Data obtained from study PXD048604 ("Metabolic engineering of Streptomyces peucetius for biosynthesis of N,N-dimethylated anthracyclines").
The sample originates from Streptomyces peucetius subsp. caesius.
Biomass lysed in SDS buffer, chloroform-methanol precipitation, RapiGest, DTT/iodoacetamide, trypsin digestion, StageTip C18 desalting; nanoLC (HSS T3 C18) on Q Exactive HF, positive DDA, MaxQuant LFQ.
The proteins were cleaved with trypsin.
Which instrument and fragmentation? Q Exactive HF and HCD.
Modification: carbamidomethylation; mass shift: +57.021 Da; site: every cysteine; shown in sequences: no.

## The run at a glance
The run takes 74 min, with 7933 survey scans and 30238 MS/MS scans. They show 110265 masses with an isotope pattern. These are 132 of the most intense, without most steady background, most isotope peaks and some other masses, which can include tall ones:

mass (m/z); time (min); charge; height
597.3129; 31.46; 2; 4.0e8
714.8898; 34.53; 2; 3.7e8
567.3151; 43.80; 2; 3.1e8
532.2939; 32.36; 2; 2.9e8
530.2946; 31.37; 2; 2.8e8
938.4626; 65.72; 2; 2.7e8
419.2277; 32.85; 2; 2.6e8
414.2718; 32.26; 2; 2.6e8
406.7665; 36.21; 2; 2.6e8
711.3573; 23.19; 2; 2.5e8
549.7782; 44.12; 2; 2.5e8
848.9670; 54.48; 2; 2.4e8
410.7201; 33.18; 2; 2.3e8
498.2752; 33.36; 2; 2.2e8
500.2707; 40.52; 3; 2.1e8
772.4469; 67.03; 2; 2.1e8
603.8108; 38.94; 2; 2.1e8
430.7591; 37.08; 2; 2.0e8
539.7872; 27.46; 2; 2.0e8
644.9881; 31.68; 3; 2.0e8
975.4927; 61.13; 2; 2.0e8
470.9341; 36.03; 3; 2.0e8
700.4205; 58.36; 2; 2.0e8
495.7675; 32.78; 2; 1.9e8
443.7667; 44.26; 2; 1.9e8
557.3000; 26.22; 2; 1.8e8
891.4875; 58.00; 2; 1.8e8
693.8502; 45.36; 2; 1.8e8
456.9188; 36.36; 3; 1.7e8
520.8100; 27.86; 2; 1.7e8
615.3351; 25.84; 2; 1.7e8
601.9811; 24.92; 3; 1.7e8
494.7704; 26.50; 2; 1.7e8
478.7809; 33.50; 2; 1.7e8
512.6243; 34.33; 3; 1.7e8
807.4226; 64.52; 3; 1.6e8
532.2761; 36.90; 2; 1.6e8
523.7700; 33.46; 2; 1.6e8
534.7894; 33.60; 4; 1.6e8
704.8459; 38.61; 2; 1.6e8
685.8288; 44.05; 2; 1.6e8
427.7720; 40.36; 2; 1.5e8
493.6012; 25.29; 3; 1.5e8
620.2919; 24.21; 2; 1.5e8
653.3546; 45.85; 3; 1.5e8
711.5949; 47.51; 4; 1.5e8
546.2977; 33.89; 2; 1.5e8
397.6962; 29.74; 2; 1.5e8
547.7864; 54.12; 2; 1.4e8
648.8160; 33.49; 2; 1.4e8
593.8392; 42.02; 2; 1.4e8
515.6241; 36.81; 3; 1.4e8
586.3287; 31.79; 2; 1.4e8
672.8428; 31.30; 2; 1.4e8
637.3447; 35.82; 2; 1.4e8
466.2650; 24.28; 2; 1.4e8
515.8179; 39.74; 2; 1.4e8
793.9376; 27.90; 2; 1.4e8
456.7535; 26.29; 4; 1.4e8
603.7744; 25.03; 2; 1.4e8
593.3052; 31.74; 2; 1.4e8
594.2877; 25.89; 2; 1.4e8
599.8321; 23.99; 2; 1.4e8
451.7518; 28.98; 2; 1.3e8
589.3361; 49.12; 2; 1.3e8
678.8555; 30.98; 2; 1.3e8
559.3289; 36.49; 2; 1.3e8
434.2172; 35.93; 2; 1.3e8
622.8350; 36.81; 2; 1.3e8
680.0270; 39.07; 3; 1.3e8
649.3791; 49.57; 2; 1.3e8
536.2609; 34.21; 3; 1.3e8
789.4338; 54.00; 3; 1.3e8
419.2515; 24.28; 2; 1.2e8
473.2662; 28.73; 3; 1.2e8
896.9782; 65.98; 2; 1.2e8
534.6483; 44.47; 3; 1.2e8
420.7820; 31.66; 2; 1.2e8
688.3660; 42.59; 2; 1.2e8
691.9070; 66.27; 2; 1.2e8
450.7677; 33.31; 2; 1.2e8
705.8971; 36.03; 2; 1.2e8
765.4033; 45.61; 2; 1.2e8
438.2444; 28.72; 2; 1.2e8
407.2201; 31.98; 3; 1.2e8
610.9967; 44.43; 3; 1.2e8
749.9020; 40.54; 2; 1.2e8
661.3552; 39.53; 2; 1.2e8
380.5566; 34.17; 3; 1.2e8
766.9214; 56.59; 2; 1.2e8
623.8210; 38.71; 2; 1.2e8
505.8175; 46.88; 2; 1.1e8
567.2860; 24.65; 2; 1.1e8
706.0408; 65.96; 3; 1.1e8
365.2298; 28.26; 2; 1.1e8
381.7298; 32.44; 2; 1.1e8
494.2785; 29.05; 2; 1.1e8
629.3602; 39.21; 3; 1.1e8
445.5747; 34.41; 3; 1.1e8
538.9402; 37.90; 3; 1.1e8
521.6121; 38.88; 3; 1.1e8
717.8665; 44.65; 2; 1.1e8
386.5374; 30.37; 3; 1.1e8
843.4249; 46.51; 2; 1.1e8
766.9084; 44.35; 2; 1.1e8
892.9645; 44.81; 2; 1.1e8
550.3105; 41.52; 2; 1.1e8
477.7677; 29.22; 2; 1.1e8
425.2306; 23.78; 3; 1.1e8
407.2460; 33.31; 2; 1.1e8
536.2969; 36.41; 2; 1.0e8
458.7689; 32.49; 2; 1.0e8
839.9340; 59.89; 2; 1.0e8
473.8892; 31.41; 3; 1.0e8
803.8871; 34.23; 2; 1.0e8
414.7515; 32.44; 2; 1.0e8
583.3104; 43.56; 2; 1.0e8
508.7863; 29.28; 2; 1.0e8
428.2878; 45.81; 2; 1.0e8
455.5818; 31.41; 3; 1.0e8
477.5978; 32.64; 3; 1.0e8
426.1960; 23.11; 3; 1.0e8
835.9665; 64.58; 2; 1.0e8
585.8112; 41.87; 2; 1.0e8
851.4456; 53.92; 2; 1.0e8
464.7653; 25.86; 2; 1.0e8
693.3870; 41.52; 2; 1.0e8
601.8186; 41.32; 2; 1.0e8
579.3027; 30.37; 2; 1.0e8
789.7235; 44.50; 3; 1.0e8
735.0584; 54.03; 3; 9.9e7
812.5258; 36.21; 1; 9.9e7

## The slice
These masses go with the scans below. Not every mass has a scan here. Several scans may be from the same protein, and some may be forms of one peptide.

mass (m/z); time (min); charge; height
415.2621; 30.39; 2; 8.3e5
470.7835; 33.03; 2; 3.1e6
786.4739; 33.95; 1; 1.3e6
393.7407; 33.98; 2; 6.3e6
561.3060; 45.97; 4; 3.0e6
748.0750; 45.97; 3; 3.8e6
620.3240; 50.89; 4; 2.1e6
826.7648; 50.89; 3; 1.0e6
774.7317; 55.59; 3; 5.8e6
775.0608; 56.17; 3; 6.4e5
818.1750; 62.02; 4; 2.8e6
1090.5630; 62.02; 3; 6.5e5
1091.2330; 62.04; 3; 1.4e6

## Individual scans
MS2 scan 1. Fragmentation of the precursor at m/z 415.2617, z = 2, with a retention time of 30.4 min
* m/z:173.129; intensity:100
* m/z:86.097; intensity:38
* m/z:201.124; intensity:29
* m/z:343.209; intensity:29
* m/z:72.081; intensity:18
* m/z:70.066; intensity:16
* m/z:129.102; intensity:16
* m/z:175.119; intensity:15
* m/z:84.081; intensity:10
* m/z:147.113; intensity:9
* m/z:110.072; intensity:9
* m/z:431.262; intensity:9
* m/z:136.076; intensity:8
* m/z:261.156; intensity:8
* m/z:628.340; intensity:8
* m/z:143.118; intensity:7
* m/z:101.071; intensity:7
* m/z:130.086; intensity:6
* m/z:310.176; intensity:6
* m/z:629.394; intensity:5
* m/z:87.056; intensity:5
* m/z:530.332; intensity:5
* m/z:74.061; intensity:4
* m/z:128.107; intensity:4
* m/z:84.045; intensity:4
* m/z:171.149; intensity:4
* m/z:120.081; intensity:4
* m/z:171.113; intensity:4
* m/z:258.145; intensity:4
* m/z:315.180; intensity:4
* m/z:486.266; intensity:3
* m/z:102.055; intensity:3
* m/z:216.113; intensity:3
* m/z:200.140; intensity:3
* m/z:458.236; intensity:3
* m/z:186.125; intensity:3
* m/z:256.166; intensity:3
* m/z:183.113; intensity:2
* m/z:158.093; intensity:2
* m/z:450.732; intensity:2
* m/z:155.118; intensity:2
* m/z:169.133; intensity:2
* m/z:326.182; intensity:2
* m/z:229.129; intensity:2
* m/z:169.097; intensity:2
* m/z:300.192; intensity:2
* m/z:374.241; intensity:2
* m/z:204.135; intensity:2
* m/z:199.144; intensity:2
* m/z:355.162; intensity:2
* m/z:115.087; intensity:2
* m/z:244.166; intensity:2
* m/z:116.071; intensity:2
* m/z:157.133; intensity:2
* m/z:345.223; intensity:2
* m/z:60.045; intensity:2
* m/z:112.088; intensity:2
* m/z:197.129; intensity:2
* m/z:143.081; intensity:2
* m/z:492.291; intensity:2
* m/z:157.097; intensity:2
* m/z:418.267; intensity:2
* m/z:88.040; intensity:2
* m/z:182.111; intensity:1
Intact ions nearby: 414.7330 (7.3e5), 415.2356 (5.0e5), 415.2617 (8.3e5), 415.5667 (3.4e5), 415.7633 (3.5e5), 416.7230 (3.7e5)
Proposed peptide: TVVVGIGGK
Est. probability: 0.99
Runners-up: none close
Peak identities:
72.081: V immonium
74.061: a1
84.081: K-NH3 immonium
86.097: L/I immonium
129.102: y1-H2O
130.086: y1-NH3
143.118: internal GI-CO
147.113: y1
157.097: internal VG
171.113: internal GI
171.149: internal VV-CO
173.129: a2
183.113: b2-H2O
186.125: y2-H2O
199.144: internal VV
201.124: b2
204.135: y2
256.166: internal VVG
261.156: y3
300.192: b3
374.241: y4
431.262: y5
530.332: y6
629.394: y7

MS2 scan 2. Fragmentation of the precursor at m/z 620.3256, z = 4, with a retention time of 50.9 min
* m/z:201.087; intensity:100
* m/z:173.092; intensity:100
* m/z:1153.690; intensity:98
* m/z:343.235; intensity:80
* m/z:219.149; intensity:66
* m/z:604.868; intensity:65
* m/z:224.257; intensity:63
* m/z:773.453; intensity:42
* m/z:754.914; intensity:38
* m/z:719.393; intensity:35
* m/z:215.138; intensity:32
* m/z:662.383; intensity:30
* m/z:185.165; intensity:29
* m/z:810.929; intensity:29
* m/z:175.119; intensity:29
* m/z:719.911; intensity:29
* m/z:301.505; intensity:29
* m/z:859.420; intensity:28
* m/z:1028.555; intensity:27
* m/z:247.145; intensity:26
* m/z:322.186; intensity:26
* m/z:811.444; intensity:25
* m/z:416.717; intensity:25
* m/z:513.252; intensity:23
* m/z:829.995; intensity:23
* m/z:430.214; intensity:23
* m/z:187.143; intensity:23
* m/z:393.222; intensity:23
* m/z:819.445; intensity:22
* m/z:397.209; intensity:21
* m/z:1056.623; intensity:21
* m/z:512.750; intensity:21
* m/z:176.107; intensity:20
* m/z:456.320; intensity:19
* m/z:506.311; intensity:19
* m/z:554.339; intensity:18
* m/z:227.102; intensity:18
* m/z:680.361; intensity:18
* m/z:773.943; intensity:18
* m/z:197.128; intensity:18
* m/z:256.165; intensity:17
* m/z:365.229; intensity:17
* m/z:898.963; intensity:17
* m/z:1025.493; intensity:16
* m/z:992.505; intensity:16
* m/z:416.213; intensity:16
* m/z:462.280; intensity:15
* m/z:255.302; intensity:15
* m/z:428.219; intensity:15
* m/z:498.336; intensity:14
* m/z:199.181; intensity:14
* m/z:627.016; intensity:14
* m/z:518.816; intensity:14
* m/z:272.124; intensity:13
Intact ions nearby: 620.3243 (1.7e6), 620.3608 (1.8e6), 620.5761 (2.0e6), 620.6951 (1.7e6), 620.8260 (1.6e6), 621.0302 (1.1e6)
Proposed peptide: VFFTTSGTEANDTALLLATGHRR
Est. probability: 0.99
Runners-up: none close
From: alanine--glyoxylate transaminase (OGH68_30780, A0ABY6IHV4)
Peak identities:
175.119: y1
219.149: a2
247.145: b2
462.280: y8²⁺
518.816: y9²⁺
554.339: y10²⁺
604.868: y11²⁺
662.383: y12²⁺
680.361: y6-NH3
719.393: y13²⁺
754.914: y14²⁺
810.929: y15-NH3²⁺
819.445: y15²⁺
992.505: y19²⁺

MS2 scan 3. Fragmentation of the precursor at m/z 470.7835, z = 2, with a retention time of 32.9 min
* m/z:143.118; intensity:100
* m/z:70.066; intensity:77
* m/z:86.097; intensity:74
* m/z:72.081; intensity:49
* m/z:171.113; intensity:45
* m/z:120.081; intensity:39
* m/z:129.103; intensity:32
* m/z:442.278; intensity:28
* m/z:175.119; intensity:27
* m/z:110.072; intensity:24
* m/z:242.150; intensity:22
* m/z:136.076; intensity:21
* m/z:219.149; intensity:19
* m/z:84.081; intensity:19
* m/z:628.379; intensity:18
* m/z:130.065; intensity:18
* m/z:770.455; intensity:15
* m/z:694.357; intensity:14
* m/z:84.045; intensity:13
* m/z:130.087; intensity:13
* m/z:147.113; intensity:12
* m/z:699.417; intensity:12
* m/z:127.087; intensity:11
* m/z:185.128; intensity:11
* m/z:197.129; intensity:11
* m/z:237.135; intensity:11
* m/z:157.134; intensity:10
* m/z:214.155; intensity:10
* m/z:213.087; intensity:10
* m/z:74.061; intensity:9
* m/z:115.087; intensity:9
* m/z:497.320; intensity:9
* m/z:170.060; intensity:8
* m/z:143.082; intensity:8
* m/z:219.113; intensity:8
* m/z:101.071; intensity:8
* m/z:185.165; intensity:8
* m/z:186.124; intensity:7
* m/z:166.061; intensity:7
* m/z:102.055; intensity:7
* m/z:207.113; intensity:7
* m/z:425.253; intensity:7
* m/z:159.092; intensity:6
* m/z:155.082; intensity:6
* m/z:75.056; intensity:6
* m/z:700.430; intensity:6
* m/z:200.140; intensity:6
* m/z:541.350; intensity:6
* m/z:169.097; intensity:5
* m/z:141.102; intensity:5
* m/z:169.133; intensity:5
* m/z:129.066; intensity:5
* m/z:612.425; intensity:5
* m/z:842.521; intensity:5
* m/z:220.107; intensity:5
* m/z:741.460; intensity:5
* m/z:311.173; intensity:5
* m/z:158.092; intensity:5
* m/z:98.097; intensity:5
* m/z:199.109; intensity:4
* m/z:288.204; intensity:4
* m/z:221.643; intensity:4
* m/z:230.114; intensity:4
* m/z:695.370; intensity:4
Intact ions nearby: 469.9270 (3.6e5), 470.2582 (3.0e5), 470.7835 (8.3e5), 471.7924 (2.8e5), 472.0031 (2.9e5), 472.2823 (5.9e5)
Proposed peptide: GIAASVPAVR
Est. probability: 0.99
Runners-up: none close
From: alanine--glyoxylate transaminase (OGH68_30780, A0ABY6IHV4)
Peak identities:
70.066: P immonium
72.081: V immonium
86.097: L/I immonium
115.087: internal AA-CO
141.102: internal PA-CO
143.082: internal AA
143.118: a2
157.134: internal IA-CO
158.092: y1-NH3
169.097: internal PA
169.133: internal VP-CO
171.113: b2
175.119: y1
185.128: internal IA
197.129: internal VP
214.155: a3
230.114: internal AAS
242.150: b3
425.253: y4-NH3
442.278: y4
541.350: y5
628.379: y6
699.417: y7
770.455: y8

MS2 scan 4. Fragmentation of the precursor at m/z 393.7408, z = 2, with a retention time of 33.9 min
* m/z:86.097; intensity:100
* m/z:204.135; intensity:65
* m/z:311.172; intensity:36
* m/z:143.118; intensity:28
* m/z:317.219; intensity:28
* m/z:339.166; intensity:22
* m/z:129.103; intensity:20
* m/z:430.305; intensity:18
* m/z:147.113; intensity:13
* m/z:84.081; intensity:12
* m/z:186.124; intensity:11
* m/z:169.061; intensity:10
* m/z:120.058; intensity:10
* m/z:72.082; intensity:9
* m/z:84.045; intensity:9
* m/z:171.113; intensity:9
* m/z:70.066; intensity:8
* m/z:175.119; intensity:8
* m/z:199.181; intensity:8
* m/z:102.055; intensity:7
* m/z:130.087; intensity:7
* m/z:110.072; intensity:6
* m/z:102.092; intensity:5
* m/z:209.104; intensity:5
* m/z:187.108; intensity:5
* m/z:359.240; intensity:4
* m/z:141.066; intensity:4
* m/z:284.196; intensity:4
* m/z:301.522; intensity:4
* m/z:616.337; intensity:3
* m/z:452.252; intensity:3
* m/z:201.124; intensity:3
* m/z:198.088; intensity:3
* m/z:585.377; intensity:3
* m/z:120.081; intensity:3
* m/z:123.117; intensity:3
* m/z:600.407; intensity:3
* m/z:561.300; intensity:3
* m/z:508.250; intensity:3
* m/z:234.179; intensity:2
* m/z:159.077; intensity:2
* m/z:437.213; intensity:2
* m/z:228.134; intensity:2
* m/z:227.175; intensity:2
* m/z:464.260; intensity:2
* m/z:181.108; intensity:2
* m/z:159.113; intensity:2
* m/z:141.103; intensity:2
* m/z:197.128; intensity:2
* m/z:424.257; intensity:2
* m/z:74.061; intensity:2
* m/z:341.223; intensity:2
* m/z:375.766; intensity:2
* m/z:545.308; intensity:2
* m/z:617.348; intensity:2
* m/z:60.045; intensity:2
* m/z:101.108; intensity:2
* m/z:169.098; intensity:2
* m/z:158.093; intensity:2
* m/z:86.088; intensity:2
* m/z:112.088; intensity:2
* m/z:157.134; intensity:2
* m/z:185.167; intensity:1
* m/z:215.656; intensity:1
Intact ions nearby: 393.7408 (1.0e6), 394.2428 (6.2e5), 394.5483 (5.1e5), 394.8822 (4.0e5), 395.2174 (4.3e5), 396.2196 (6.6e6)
Proposed peptide: EGGLLIGK
Est. probability: 0.98
Runners-up: none close
From: alanine--glyoxylate transaminase (OGH68_30780, A0ABY6IHV4)
Peak identities:
84.045: E-H2O immonium
84.081: K-NH3 immonium
86.097: L/I immonium
101.108: K immonium
102.055: a1
129.103: y1-H2O
130.087: y1-NH3
143.118: internal GL-CO
147.113: y1
159.077: a2
169.061: b2-H2O
171.113: internal GL
186.124: y2-H2O
187.108: y2-NH3
199.181: internal LL-CO
204.135: y2
215.656: y4²⁺
227.175: internal LL
228.134: internal GGL
284.196: internal GLL
317.219: y3
339.166: b4-H2O
430.305: y4
452.252: b5-H2O
600.407: y6

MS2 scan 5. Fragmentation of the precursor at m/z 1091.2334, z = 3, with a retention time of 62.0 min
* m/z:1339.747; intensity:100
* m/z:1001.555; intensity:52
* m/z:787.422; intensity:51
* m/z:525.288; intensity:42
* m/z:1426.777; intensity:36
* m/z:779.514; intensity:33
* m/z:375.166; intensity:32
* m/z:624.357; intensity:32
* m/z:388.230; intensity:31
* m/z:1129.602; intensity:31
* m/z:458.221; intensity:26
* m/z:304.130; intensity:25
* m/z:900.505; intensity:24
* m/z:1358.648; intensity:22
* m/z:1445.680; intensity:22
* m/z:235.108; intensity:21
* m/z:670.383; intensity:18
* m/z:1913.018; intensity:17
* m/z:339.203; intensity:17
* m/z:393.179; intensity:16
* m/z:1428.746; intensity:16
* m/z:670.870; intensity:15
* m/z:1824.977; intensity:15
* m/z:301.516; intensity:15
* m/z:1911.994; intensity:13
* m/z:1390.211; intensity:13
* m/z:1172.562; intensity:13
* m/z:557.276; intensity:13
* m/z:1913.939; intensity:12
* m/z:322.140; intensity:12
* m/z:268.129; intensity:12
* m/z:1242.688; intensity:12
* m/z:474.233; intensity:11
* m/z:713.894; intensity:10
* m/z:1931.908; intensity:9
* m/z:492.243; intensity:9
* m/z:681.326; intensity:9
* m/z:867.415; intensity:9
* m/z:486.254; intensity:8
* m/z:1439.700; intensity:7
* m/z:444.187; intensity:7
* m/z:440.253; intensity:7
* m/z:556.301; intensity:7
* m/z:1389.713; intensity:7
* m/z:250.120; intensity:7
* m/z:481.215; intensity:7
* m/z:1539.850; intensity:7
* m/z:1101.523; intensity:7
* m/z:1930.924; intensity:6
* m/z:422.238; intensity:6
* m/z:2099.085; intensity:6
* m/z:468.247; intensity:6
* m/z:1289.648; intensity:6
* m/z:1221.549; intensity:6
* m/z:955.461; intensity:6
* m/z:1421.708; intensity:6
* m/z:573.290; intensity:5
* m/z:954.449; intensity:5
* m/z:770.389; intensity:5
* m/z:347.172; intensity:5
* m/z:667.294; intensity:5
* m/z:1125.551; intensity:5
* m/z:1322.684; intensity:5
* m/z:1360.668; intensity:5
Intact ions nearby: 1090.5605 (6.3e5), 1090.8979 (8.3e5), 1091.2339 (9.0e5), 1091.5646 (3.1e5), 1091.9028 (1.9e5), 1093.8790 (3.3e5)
Proposed peptide: SFSAVSITGNHAWSPTSLSPLQTLYVHGGVR selected as M+2
Est. probability: 0.99
Runners-up: none close
From: alanine--glyoxylate transaminase (OGH68_30780, A0ABY6IHV4)
Peak identities:
235.108: b2
304.130: b3-H2O
322.140: b3
339.203: internal PLQ
375.166: b4-H2O
388.230: y4
393.179: b4
440.253: internal PLQT
474.233: b5-H2O
486.254: internal PTSLS
492.243: b5
525.288: y5
556.301: y10-H2O²⁺
624.357: y6
670.383: y12²⁺
713.894: y13²⁺
770.389: y7-NH3
787.422: y7
900.505: y8
1001.555: y9
1101.523: b11
1129.602: y10
1172.562: b12
1242.688: y11
1289.648: y24²⁺
1339.747: y12
1358.648: b13
1389.713: y26²⁺
1390.211: y26²⁺ M+1
1426.777: y13
1445.680: b14
1539.850: y14
1824.977: y17
1930.924: b19

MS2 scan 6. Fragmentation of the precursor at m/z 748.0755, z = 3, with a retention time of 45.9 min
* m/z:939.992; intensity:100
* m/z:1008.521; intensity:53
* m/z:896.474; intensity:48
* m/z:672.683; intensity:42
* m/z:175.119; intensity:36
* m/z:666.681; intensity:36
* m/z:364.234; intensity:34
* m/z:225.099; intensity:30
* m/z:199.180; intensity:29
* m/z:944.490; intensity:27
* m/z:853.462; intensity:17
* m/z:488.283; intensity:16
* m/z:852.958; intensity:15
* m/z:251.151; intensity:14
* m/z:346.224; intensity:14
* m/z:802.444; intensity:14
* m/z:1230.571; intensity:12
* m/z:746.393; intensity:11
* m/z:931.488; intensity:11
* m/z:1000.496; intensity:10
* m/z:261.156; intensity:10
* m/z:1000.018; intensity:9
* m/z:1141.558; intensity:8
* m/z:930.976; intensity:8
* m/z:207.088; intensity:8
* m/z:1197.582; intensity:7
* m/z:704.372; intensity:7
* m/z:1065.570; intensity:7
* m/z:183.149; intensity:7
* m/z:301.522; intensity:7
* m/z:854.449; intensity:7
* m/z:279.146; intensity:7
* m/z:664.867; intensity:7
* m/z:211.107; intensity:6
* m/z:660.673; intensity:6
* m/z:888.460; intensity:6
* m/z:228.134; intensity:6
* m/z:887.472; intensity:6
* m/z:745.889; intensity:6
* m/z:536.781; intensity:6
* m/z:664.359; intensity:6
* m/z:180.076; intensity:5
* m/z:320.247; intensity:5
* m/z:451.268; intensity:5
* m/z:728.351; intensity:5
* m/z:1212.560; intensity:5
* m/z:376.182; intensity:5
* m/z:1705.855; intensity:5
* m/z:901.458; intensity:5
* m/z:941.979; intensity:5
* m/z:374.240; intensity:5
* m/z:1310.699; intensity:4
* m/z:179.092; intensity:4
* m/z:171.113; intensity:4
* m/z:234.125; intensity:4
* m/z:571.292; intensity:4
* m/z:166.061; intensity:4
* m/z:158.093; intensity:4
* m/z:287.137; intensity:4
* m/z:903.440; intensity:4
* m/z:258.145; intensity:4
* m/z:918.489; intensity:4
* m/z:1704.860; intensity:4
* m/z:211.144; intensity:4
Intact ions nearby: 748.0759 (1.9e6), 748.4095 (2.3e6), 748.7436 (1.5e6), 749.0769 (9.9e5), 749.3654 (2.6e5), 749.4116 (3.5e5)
Proposed peptide: IIHSSTLYLNRPMVELAER
Est. probability: 0.99
Runners-up: none close
From: alanine--glyoxylate transaminase (OGH68_30780, A0ABY6IHV4)
Peak identities:
158.093: y1-NH3
175.119: y1
199.180: a2
207.088: internal HS-H2O
225.099: internal HS
228.134: internal LN
251.151: internal IH
287.137: y2-NH3
346.224: b3-H2O
364.234: b3
451.268: b4
488.283: y4
664.359: y11²⁺
672.683: y17³⁺
745.889: y12²⁺
802.444: y13²⁺
852.958: y14²⁺
853.462: y14²⁺ M+1
887.472: y15-H2O²⁺
896.474: y15²⁺
931.488: y16-NH3²⁺
939.992: y16²⁺
944.490: y8
1000.018: y17-NH3²⁺
1008.521: y17²⁺
1310.699: y11-NH3

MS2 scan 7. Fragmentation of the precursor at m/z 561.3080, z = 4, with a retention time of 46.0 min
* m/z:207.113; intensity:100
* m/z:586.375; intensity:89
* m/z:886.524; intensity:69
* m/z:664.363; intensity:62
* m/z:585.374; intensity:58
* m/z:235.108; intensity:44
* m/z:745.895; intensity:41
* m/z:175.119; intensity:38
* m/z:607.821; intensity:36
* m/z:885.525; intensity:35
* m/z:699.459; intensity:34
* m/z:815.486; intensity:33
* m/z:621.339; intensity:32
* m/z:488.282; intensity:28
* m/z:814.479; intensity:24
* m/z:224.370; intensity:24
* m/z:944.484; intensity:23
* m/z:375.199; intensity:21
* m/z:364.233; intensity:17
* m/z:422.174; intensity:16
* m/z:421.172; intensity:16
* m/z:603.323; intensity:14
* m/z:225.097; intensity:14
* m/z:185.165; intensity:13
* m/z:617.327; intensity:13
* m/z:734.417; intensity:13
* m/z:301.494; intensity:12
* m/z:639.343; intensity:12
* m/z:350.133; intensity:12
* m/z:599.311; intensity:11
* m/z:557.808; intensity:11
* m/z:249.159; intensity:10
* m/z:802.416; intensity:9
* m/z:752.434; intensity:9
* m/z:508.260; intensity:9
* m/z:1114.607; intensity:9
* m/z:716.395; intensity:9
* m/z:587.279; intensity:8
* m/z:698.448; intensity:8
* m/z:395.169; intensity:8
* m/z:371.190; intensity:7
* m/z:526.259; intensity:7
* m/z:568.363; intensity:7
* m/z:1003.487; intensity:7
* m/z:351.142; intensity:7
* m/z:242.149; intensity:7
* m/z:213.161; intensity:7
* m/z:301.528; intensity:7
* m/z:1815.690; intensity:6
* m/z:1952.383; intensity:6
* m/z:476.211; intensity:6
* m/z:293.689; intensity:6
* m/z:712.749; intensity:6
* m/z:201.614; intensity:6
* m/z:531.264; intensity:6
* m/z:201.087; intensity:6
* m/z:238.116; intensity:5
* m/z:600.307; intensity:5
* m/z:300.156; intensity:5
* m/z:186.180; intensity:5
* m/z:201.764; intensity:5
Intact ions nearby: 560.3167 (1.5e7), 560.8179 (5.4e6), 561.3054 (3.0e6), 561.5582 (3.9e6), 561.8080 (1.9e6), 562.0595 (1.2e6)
Same neutral mass as scan 6, at another charge and at about the same time. The peaks in common include scan 6's b3, y1, y4, y8, y11²⁺ and y12²⁺.
Proposed peptide: IIHSSTLYLNRPMVELAER
Est. probability: 0.99
Runners-up: none close
From: alanine--glyoxylate transaminase (OGH68_30780, A0ABY6IHV4)
Peak identities:
175.119: y1
364.233: b3
375.199: y3
488.282: y4
599.311: y5-H2O
600.307: y5-NH3
607.821: y10²⁺
617.327: y5
621.339: b6-H2O
639.343: b6
664.363: y11²⁺
716.395: y6
734.417: b7-H2O
745.895: y12²⁺
752.434: b7
944.484: y8

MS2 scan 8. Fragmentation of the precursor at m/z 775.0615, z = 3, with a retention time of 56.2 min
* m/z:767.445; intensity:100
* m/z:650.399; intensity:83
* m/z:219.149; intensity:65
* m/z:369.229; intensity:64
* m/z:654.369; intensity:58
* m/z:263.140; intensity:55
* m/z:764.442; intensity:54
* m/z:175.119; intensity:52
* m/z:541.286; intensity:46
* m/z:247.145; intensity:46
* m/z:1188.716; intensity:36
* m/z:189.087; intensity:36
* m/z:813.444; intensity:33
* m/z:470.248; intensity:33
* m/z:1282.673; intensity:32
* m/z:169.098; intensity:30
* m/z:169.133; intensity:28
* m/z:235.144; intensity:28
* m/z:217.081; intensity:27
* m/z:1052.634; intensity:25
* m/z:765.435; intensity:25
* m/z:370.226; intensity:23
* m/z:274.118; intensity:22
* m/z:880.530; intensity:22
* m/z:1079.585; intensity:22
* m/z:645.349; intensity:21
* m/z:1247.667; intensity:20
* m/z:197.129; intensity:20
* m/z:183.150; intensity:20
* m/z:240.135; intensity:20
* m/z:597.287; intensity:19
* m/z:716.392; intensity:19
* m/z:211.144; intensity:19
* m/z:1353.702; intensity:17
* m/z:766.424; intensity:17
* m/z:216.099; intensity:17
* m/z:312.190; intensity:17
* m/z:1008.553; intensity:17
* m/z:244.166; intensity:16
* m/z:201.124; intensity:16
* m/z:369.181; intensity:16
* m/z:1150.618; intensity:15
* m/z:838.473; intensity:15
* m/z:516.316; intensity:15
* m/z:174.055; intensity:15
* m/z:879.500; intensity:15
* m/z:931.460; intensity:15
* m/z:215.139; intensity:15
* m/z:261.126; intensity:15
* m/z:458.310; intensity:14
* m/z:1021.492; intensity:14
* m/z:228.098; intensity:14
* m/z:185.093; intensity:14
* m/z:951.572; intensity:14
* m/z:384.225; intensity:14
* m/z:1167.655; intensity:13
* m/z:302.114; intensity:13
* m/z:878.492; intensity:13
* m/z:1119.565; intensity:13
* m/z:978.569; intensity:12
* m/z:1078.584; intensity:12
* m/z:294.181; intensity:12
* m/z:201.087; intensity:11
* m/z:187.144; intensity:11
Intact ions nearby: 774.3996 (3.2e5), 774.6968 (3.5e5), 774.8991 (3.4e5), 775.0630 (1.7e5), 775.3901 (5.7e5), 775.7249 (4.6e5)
Proposed peptide: VFFTTSGTEAN[Deamidated]DTALLLATGHR
Est. probability: 0.95
Runners-up: none close
From: alanine--glyoxylate transaminase (OGH68_30780, A0ABY6IHV4)
Peak identities:
175.119: y1
219.149: a2
247.145: b2
384.225: y7²⁺
470.248: y4
541.286: y5
654.369: y6
767.445: y7
880.530: y8
951.572: y9
1052.634: y10
1150.618: y11-NH3
1167.655: y11
1282.673: y12
1353.702: y13

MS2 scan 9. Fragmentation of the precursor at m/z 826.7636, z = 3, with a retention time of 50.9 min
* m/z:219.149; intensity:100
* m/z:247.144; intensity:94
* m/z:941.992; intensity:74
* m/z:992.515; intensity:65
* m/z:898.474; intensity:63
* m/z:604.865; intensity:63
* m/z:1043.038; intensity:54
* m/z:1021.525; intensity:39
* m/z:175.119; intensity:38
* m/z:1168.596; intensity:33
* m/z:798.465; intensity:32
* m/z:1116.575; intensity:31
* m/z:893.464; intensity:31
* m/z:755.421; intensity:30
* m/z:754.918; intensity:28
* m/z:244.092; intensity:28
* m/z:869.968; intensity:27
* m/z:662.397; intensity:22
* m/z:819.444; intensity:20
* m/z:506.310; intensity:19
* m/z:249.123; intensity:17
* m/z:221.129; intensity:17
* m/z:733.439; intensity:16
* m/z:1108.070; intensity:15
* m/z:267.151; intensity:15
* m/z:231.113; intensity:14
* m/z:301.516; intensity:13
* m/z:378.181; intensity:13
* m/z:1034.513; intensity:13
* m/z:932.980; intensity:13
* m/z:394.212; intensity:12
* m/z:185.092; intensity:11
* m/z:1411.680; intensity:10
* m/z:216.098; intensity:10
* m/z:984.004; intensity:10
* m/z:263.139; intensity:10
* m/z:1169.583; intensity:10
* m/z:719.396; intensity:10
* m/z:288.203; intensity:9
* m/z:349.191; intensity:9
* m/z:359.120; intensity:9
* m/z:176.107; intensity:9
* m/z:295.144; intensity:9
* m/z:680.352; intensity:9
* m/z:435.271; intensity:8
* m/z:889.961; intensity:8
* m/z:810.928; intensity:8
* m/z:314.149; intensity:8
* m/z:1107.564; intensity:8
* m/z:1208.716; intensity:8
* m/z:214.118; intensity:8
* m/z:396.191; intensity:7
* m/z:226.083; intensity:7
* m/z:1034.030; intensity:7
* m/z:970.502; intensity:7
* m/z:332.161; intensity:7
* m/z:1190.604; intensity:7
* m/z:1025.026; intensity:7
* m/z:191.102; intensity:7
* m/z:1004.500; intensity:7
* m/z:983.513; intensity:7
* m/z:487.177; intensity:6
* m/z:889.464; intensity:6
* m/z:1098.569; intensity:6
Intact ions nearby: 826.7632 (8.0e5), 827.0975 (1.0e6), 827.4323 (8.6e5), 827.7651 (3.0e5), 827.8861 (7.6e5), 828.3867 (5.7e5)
Same neutral mass as scan 2, in a different charge state and at about the same time. Shared peaks include scan 2's b2, y1, y11²⁺, y13²⁺, y14²⁺, y15²⁺ and y19²⁺.
Proposed peptide: VFFTTSGTEANDTALLLATGHRR
Est. probability: 0.99
Runners-up: none close
From: alanine--glyoxylate transaminase (OGH68_30780, A0ABY6IHV4)
Peak identities:
175.119: y1
219.149: a2
221.129: internal FT-CO
231.113: internal FT-H2O
247.144: b2
249.123: internal FT
267.151: internal FF-CO
295.144: internal FF
378.181: internal FFT-H2O
394.212: b3
396.191: internal FFT
604.865: y11²⁺
680.352: y6-NH3
719.396: y13²⁺
754.918: y14²⁺
755.421: y14²⁺ M+1
810.928: y15-NH3²⁺
819.444: y15²⁺
869.968: y16²⁺
889.464: y17-H2O²⁺
889.961: y17-NH3²⁺
898.474: y17²⁺
932.980: y18-H2O²⁺
941.992: y18²⁺
983.513: y19-H2O²⁺
984.004: y19-NH3²⁺
992.515: y19²⁺
1034.030: y20-H2O²⁺
1043.038: y20²⁺
1107.564: y21-H2O²⁺
1108.070: y21-NH3²⁺
1116.575: y21²⁺
1208.716: y11

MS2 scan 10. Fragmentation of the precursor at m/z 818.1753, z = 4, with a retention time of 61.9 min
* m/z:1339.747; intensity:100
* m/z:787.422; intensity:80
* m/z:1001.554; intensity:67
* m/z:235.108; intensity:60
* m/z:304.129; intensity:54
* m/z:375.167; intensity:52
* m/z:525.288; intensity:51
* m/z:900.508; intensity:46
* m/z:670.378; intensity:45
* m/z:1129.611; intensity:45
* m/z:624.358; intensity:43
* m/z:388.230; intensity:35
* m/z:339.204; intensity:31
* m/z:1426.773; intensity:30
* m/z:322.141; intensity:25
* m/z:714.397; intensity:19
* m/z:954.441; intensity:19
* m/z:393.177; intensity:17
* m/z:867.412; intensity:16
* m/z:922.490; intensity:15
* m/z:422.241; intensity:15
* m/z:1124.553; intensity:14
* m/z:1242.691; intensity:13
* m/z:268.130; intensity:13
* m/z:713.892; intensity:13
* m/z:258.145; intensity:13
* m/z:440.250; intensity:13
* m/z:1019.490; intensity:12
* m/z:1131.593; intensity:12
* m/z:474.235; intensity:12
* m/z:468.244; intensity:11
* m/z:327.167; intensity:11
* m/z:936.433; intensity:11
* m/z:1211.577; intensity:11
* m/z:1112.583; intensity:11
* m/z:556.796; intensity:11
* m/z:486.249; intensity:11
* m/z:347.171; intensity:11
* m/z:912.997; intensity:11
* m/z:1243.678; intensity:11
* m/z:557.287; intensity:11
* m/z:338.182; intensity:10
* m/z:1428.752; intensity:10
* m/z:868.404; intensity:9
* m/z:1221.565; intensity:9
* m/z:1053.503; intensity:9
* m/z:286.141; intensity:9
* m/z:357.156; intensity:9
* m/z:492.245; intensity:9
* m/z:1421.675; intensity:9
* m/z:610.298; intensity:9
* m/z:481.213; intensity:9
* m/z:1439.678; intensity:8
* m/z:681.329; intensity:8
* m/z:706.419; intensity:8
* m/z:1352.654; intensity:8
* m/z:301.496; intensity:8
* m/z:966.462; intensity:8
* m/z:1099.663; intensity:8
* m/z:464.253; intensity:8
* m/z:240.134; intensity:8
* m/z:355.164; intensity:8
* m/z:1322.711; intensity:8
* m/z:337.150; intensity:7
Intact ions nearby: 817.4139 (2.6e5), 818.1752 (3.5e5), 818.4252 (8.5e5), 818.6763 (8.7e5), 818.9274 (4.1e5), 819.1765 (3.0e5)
Proposed peptide: SFSAVSITGNHAWSPTSLSPLQTLYVHGGVR
Est. probability: 0.99
Runners-up: none close
From: alanine--glyoxylate transaminase (OGH68_30780, A0ABY6IHV4)
Peak identities:
235.108: b2
240.134: internal SAV-H2O
258.145: internal SAV
268.130: internal SPT-H2O
286.141: internal SPT
304.129: b3-H2O
322.141: b3
339.204: internal PLQ
375.167: b4-H2O
388.230: y4
393.177: b4
440.250: internal PLQT
464.253: a5
474.235: b5-H2O
492.245: b5
525.288: y5
556.796: y10-NH3²⁺
624.358: y6
670.378: y12²⁺
713.892: y13²⁺
714.397: y13²⁺ M+1
787.422: y7
900.508: y8
912.997: y17²⁺
1001.554: y9
1112.583: y10-NH3
1129.611: y10
1242.691: y11
1322.711: y12-NH3
1339.747: y12
1426.773: y13

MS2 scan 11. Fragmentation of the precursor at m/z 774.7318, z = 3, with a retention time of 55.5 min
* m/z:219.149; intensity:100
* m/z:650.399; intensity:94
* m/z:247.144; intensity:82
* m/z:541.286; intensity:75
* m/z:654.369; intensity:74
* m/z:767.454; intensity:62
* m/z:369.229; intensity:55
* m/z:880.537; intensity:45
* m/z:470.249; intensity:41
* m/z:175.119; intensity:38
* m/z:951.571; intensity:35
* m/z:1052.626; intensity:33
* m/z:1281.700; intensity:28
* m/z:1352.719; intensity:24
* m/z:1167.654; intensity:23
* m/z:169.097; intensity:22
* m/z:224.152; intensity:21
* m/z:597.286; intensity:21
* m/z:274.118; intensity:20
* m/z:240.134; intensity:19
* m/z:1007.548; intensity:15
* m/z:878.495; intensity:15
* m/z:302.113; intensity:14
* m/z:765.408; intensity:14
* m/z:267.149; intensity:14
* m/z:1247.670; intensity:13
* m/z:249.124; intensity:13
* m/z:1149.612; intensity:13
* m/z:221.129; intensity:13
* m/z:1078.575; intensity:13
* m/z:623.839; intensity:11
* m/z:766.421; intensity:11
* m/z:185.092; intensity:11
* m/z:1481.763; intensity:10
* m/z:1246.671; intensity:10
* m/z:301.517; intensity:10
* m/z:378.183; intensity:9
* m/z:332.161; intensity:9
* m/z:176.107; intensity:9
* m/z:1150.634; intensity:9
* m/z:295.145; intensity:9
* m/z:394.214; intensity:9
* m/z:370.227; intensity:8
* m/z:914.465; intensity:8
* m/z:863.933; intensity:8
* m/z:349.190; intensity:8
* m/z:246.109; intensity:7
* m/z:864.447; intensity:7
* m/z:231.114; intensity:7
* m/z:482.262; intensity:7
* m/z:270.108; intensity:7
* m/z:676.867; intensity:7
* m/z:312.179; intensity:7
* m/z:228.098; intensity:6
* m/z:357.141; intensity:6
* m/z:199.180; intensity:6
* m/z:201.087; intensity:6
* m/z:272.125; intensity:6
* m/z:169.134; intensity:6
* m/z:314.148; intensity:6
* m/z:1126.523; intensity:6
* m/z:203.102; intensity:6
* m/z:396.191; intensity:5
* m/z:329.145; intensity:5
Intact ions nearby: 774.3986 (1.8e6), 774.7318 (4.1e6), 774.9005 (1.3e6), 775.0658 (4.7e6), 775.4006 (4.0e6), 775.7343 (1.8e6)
Against scan 8, the neutral mass is about 0.99 Da lighter. Recurring here: that scan's y4, y5, y6, y7, y8, y9, y10 and y11. Shifted by that mass: that scan's y12 to 1281.700, y13 to 1352.719.
Proposed peptide: VFFTTSGTEANDTALLLATGHR
Est. probability: 0.99
Runners-up: none close
From: alanine--glyoxylate transaminase (OGH68_30780, A0ABY6IHV4)
Peak identities:
175.119: y1
185.092: internal TT-H2O
201.087: internal EA
203.102: internal TT
219.149: a2
221.129: internal FT-CO
228.098: internal TSG-H2O
231.114: internal FT-H2O
246.109: internal TSG
247.144: b2
249.124: internal FT
267.149: internal FF-CO
295.145: internal FF
312.179: y2
378.183: internal FFT-H2O
394.214: b3
396.191: internal FFT
470.249: y4
541.286: y5
654.369: y6
676.867: y13²⁺
767.454: y7
863.933: y17²⁺
880.537: y8
914.465: y18²⁺
951.571: y9
1052.626: y10
1150.634: y11-NH3
1167.654: y11
1281.700: y12
1352.719: y13
1481.763: y14

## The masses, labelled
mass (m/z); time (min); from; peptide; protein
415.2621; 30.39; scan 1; TVVVGIGGK; -
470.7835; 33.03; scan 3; GIAASVPAVR; alanine--glyoxylate transaminase (A0ABY6IHV4)
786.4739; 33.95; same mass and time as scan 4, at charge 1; EGGLLIGK; alanine--glyoxylate transaminase (A0ABY6IHV4)
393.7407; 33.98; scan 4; EGGLLIGK; alanine--glyoxylate transaminase (A0ABY6IHV4)
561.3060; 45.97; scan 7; IIHSSTLYLNRPMVELAER; alanine--glyoxylate transaminase (A0ABY6IHV4)
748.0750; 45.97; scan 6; IIHSSTLYLNRPMVELAER; alanine--glyoxylate transaminase (A0ABY6IHV4)
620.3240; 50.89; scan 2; VFFTTSGTEANDTALLLATGHRR; alanine--glyoxylate transaminase (A0ABY6IHV4)
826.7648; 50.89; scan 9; VFFTTSGTEANDTALLLATGHRR; alanine--glyoxylate transaminase (A0ABY6IHV4)
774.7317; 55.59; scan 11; VFFTTSGTEANDTALLLATGHR; alanine--glyoxylate transaminase (A0ABY6IHV4)
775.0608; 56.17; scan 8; VFFTTSGTEAN[Deamidated]DTALLLATGHR; alanine--glyoxylate transaminase (A0ABY6IHV4)
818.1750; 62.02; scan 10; SFSAVSITGNHAWSPTSLSPLQTLYVHGGVR; alanine--glyoxylate transaminase (A0ABY6IHV4)
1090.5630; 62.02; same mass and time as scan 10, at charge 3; SFSAVSITGNHAWSPTSLSPLQTLYVHGGVR; alanine--glyoxylate transaminase (A0ABY6IHV4)
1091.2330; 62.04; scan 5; SFSAVSITGNHAWSPTSLSPLQTLYVHGGVR selected as M+2; alanine--glyoxylate transaminase (A0ABY6IHV4)

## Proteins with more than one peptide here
- Scans 2, 3, 4, 5, 6, 7, 8, 9, 10 and 11: 6 peptides of alanine--glyoxylate transaminase (OGH68_30780, A0ABY6IHV4). These scans cover residues 72-90, 102-124, 139-169, 339-348 and 383-390 of its 426 residues.